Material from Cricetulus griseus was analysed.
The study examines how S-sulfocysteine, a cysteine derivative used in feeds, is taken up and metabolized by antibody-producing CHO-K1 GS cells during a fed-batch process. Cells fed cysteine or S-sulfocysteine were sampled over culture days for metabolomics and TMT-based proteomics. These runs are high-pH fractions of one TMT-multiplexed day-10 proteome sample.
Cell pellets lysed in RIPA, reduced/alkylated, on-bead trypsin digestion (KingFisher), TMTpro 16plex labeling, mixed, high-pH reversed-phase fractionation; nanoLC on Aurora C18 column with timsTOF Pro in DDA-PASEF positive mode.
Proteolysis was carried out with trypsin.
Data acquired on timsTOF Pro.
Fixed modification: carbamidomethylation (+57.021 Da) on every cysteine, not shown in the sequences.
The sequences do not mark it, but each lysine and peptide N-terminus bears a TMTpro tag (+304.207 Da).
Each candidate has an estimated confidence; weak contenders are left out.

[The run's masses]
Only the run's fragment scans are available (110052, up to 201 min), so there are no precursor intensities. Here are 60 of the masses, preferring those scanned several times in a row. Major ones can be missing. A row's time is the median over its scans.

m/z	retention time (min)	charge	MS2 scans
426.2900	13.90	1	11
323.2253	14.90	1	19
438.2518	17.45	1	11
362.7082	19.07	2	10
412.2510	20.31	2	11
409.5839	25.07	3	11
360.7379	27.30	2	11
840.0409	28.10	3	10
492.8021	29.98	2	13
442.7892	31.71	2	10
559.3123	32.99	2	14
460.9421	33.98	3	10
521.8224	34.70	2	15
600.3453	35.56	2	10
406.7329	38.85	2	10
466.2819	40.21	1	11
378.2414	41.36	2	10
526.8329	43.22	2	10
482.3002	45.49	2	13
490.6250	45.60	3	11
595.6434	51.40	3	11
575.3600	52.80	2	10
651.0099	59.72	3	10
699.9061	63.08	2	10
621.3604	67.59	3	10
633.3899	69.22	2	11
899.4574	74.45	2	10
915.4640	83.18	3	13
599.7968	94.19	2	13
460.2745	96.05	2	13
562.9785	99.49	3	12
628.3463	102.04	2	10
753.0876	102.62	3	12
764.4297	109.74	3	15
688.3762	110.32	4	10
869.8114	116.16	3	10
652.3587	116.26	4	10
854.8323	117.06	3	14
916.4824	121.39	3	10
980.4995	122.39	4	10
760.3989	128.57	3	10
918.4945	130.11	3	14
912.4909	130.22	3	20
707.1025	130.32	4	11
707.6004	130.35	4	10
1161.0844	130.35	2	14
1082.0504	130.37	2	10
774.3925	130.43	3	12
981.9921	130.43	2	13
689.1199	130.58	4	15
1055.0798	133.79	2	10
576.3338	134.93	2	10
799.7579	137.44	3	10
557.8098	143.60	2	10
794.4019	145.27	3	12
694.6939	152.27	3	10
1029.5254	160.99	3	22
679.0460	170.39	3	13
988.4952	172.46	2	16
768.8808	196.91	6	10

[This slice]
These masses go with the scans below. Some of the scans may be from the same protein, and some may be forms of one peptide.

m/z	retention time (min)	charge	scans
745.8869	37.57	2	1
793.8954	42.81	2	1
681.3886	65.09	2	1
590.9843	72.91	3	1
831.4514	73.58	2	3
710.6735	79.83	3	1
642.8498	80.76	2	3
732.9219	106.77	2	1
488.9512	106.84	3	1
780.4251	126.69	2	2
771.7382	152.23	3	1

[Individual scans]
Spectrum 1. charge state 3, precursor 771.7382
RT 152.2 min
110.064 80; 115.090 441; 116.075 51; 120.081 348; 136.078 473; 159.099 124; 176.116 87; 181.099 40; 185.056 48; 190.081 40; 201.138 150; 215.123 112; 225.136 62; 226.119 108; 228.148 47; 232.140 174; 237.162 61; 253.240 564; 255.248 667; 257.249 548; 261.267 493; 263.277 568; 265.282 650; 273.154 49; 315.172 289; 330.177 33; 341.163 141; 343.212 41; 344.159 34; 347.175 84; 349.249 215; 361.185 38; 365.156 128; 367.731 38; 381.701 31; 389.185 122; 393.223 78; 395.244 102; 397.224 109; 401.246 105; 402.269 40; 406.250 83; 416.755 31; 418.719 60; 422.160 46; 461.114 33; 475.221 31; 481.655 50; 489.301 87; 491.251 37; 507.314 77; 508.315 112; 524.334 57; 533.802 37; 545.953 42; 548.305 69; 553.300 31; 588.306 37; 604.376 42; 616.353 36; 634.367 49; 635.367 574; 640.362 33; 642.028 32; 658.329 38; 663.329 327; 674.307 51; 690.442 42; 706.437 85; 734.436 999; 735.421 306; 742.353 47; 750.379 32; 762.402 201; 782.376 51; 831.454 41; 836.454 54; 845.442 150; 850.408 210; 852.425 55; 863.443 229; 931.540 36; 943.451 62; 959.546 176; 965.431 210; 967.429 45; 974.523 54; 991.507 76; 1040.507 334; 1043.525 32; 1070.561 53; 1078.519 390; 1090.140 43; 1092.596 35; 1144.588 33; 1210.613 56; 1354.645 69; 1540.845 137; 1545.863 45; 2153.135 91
Ranking: {"TTQVPQYILDDFIQN(+0.98)GR": "98%"}
Marked peaks:
* 120.081 = Imm-F
* 136.078 = Imm-Y
* 232.140 = y2
* 475.221 = y4
* 489.301 = b2-18
* 507.314 = b2
* 588.306 = y5
* 635.367 = b3
* 706.437 = a4
* 734.436 = b4
* 850.408 = y7
* 959.546 = b6
* 965.431 = y8
* 1078.519 = y9
* 1354.645 = y11

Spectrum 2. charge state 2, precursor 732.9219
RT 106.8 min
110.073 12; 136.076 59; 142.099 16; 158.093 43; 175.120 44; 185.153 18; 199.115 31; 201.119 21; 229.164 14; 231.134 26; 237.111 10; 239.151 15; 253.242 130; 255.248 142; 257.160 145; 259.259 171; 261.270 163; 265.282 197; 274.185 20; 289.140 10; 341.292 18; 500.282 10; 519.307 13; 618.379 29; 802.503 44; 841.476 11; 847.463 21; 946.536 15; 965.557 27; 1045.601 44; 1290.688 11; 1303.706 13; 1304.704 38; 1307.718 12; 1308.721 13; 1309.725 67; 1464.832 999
Ranking: {"DVVLAYPEVR": "99%"}
Marked peaks:
* 136.076 = Imm-Y
* 158.093 = y1-17
* 175.120 = y1
* 257.160 = y2-17
* 274.185 = y2
* 500.282 = y4
* 519.307 = b2
* 618.379 = b3
* 802.503 = b5
* 847.463 = y7
* 946.536 = y8
* 965.557 = b6
* 1045.601 = y9
* 1464.832 = precursor

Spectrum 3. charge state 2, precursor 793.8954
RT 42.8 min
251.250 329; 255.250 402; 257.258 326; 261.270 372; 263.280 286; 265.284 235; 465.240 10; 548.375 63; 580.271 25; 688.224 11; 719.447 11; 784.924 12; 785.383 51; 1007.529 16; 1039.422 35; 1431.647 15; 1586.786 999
Ranking: {"CDQCGNPK": "90%"}
Marked peaks:
* 465.240 = b1
* 548.375 = y2
* 580.271 = b2
* 719.447 = y4
* 785.383 = precursor-17^2
* 1007.529 = y6
* 1039.422 = b6
* 1586.786 = precursor

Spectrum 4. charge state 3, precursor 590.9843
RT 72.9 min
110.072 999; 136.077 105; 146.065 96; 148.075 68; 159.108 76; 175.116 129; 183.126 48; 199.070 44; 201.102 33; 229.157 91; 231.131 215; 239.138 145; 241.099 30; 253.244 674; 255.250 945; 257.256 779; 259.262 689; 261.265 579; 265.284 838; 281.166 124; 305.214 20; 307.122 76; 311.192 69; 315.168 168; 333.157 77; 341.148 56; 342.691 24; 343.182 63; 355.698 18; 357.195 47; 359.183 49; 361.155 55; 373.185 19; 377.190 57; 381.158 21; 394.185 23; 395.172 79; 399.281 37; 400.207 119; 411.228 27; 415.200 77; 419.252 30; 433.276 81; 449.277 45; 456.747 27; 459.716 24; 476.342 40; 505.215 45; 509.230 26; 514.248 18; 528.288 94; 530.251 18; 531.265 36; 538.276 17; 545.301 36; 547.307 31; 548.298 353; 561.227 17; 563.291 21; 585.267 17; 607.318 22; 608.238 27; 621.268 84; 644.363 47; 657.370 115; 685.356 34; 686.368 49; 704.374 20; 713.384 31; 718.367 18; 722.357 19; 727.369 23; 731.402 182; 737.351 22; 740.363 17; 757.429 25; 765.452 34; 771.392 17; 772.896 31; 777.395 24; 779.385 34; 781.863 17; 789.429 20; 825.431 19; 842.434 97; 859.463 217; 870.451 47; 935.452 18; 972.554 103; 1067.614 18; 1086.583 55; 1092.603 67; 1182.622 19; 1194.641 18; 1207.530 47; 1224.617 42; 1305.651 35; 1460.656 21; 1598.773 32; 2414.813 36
Ranking: {"QDHNLQSVLQER": "99%"}
Marked peaks:
* 110.072 = Imm-H
* 175.116 = y1
* 305.214 = tag ion
* 315.168 = int QSV
* 343.182 = b3^2
* 357.195 = y6-18^2
* 400.207 = b4^2
* 415.200 = y3-17
* 433.276 = b1
* 456.747 = b5^2
* 531.265 = b2-17
* 545.301 = y4
* 548.298 = b2
* 644.363 = y5
* 657.370 = a3
* 685.356 = b3
* 713.384 = y6-18
* 731.402 = y6
* 842.434 = y7-17
* 859.463 = y7
* 972.554 = y8
* 1086.583 = y9

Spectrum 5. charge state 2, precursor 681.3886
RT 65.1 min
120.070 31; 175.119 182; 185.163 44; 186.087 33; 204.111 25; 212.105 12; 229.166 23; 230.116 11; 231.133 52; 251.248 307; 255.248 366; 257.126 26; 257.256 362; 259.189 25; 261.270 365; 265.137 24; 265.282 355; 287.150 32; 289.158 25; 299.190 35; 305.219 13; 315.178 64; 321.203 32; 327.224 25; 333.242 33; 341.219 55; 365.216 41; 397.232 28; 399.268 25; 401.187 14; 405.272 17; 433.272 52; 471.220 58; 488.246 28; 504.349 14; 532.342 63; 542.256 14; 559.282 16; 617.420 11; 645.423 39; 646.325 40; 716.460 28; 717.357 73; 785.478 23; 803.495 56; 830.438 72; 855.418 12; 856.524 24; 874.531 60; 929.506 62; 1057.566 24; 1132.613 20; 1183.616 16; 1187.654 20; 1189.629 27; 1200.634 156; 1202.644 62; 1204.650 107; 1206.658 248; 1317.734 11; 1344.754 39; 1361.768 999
Ranking: {"QVLASAPTDR": "99%"}
Marked peaks:
* 175.119 = y1
* 405.272 = a1
* 433.272 = b1
* 471.220 = y4-17
* 488.246 = y4
* 504.349 = a2
* 532.342 = b2
* 542.256 = y5-17
* 559.282 = y5
* 645.423 = b3
* 716.460 = b4
* 717.357 = y7
* 785.478 = b5-18
* 803.495 = b5
* 830.438 = y8
* 856.524 = b6-18
* 874.531 = b6
* 929.506 = y9
* 1187.654 = b9
* 1361.768 = precursor

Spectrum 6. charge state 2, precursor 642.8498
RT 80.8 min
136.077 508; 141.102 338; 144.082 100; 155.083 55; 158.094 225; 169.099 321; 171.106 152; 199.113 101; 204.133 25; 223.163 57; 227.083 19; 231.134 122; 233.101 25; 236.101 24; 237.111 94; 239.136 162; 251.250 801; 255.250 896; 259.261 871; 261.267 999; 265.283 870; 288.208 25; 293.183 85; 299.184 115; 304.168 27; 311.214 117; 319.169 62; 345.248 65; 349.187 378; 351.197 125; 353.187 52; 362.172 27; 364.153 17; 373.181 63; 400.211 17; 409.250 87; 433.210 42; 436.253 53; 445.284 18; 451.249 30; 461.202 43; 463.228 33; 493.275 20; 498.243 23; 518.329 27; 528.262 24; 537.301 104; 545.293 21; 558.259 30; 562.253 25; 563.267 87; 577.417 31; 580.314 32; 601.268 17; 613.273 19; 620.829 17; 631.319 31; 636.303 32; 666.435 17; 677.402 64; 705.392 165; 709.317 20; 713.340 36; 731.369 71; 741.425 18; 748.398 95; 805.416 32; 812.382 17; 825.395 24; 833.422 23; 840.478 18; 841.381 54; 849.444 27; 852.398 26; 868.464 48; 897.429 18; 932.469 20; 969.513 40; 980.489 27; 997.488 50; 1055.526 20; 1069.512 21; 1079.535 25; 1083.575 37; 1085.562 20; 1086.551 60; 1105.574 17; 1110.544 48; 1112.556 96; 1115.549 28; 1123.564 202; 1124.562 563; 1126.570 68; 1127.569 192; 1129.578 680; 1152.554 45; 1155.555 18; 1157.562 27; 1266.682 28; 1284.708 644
Ranking: {"MTPAYEIR": "90%"}
Marked peaks:
* 136.077 = Imm-Y
* 158.094 = y1-17
* 288.208 = y2
* 436.253 = b1
* 537.301 = b2
* 580.314 = y4
* 705.392 = b4
* 731.369 = y6-17
* 748.398 = y6
* 849.444 = y7
* 868.464 = b5
* 997.488 = b6

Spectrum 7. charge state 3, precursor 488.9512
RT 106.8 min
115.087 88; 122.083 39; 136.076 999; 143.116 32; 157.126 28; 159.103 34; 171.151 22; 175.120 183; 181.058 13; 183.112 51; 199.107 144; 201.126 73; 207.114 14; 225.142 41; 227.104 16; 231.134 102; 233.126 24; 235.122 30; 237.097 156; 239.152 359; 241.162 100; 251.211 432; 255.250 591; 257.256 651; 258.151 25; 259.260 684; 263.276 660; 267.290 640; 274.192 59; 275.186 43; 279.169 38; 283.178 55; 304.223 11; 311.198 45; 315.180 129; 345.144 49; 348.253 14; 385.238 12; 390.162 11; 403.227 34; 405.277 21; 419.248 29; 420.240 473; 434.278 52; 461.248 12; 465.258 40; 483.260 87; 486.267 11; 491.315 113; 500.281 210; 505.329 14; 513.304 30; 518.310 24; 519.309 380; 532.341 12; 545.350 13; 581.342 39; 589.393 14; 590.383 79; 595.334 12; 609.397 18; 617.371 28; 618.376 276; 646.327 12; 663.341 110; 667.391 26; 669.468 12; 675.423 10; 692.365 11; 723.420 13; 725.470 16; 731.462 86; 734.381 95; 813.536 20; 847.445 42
The same neutral mass as scan 2, at another charge and at about the same time. Shared peaks include that scan's b2, b3, y1 and y4.
Ranking: {"DVVLAYPEVR": "99%"}
Marked peaks:
* 136.076 = Imm-Y
* 175.120 = y1
* 390.162 = int YPE
* 403.227 = y3
* 420.240 = b1
* 465.258 = y8-17^2
* 483.260 = y4-17
* 491.315 = a2
* 500.281 = y4
* 519.309 = b2
* 590.383 = a3
* 618.376 = b3
* 646.327 = y5-17
* 663.341 = y5
* 731.462 = b4
* 734.381 = y6

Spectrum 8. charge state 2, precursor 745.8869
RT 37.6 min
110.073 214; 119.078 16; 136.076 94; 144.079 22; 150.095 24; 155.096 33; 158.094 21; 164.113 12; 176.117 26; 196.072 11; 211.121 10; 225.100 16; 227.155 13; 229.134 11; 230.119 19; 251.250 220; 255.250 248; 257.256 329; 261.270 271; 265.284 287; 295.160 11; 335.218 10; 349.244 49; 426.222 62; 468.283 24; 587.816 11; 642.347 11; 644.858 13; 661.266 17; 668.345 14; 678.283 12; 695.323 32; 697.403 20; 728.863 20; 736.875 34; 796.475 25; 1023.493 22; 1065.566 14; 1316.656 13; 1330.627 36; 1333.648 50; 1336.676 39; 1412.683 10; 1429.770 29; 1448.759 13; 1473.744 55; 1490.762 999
Ranking: {"YTQVGPDHNR": "90%"}
Marked peaks:
* 110.073 = Imm-H
* 136.076 = Imm-Y
* 158.094 = y1-17
* 426.222 = y3
* 468.283 = b1
* 678.283 = y6-17
* 695.323 = y6
* 736.875 = precursor-18^2
* 1023.493 = y9
* 1065.566 = b7
* 1316.656 = b9
* 1490.762 = precursor

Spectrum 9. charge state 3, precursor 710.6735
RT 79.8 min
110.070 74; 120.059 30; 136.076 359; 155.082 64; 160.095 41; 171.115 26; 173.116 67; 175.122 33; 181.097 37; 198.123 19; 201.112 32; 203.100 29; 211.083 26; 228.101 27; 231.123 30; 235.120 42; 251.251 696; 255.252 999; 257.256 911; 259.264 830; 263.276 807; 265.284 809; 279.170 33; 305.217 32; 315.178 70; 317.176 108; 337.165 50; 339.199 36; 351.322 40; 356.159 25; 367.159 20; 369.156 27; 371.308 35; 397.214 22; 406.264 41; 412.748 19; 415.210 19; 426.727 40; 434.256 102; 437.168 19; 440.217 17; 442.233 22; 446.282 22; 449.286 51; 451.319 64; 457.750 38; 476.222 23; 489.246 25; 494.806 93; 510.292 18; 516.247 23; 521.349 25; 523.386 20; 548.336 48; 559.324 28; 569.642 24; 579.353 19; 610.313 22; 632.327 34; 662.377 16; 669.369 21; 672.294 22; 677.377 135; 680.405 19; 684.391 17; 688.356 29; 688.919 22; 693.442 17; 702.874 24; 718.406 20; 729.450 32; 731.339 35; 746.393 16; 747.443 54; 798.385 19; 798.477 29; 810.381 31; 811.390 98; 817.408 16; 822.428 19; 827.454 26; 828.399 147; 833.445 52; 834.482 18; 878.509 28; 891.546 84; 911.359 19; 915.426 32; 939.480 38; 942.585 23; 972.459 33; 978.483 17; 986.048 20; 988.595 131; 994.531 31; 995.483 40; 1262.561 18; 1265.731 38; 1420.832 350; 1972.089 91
Ranking: {"SGVESSSGYGSPGPTWDR": "90%"}
Marked peaks:
* 136.076 = Imm-Y
* 175.122 = y1
* 476.222 = y3
* 548.336 = b3
* 677.377 = b4
* 731.339 = y6
* 746.393 = b5-18
* 810.381 = y7-18
* 828.399 = y7
* 833.445 = b6-18
* 915.426 = y8
* 972.459 = y9
* 995.483 = b8
* 1262.561 = y12-17

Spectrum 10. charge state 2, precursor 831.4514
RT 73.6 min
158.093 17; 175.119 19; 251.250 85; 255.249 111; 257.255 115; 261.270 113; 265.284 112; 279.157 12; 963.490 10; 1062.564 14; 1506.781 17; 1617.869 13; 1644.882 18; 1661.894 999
Ranking: {"AAECNIVVTQPR": "90%"}
Marked peaks:
* 158.093 = y1-17
* 175.119 = y1
* 963.490 = b6
* 1062.564 = b7
* 1661.894 = precursor

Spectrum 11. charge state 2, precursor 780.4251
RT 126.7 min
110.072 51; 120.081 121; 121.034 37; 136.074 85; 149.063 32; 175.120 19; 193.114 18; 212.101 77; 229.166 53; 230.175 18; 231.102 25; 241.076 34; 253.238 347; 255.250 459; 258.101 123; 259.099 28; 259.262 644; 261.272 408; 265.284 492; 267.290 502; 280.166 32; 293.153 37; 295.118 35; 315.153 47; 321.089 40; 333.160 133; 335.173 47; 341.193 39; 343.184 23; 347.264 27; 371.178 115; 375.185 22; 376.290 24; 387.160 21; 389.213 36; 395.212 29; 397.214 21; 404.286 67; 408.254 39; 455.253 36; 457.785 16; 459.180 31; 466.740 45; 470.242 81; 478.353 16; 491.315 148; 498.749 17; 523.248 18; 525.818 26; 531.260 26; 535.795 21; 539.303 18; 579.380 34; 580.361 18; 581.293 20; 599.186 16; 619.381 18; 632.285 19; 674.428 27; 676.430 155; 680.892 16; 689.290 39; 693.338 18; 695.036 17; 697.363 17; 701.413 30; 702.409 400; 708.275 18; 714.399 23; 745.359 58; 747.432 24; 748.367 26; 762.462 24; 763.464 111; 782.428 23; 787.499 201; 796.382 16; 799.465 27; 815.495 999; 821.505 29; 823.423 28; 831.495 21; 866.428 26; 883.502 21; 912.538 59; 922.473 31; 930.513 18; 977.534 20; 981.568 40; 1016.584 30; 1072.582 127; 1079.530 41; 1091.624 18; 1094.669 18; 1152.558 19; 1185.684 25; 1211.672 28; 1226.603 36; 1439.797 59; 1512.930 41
Ranking: {"VSPNLPCIVQE": "95%"}
Marked peaks:
* 371.178 = int LPC
* 375.185 = y3
* 376.290 = a1
* 404.286 = b1
* 470.242 = int PCIV
* 491.315 = b2
* 702.409 = b4
* 745.359 = y6
* 787.499 = a5
* 815.495 = b5
* 912.538 = b6
* 1072.582 = b7
* 1185.684 = b8

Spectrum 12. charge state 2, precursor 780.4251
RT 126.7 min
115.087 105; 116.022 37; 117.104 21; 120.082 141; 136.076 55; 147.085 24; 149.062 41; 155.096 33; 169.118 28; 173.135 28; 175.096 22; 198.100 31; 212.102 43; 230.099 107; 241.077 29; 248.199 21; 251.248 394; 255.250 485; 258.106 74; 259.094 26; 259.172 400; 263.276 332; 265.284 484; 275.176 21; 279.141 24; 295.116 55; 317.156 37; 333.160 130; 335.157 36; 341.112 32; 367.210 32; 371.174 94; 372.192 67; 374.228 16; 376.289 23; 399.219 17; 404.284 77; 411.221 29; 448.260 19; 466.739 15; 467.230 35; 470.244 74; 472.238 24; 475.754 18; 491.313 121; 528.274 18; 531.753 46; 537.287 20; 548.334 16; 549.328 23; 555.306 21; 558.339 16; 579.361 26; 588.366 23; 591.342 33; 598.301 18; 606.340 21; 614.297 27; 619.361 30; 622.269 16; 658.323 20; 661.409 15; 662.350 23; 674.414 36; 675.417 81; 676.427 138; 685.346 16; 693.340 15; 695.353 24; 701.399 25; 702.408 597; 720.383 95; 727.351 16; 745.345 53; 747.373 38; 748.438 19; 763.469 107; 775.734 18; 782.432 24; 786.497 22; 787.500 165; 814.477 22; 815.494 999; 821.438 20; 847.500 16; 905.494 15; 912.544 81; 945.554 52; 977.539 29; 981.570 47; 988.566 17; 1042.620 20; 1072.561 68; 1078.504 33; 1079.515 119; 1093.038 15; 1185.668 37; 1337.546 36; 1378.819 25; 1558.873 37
The same precursor as scan 11 and at about the same time. The peaks in common include scan 11's b1, b2, b4, b5, b6, b7, b8 and y6.
Ranking: {"VSPNLPCIVQE": "99%"}
Marked peaks:
* 258.106 = y2-18
* 259.094 = y2-17
* 371.174 = int LPC
* 376.289 = a1
* 404.284 = b1
* 470.244 = int PCIV
* 491.313 = b2
* 588.366 = b3
* 598.301 = int PCIVQ
* 674.414 = a4
* 695.353 = int PNLPCI
* 702.408 = b4
* 727.351 = y6-18
* 745.345 = y6
* 787.500 = a5
* 815.494 = b5
* 912.544 = b6
* 1072.561 = b7
* 1185.668 = b8

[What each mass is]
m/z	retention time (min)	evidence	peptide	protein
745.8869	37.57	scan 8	YTQVGPDHNR	Dhx9
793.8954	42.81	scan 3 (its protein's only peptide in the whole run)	CDQCGNPK	tRNA-dihydrouridine(16/17) synthase [NAD(P)(+)]-like (A0A8C2MVU8) (rests on one peptide)
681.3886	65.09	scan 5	QVLASAPTDR	Pyrroline-5-carboxylate reductase 3 (A0A061IHT0)
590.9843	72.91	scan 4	QDHNLQSVLQER	Dhx9
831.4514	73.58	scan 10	AAECNIVVTQPR	Dhx9
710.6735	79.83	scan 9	SGVESSSGYGSPGPTWDR	Dhx9
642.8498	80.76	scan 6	MTPAYEIR	Dhx9
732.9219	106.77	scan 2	DVVLAYPEVR	Dhx9
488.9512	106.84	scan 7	DVVLAYPEVR	Dhx9
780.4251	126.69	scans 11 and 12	VSPNLPCIVQE	Pyrroline-5-carboxylate reductase 3 (A0A061IHT0)
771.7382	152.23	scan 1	TTQVPQYILDDFIQN(+0.98)GR	Dhx9

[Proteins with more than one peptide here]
- Scans 1, 2, 4, 6, 7, 8, 9 and 10: 7 peptides of ATP-dependent RNA helicase A (Dhx9, A0A9J7G2T1). These scans cover residues 17-24, 128-145, 204-213, 378-389, 422-450 and 533-542 of its 1388 residues.
- Scans 5, 11 and 12: 2 peptides of Pyrroline-5-carboxylate reductase 3 (H671_2g6372, A0A061IHT0). These scans cover residues 58-67 and 144-154 of its 295 residues.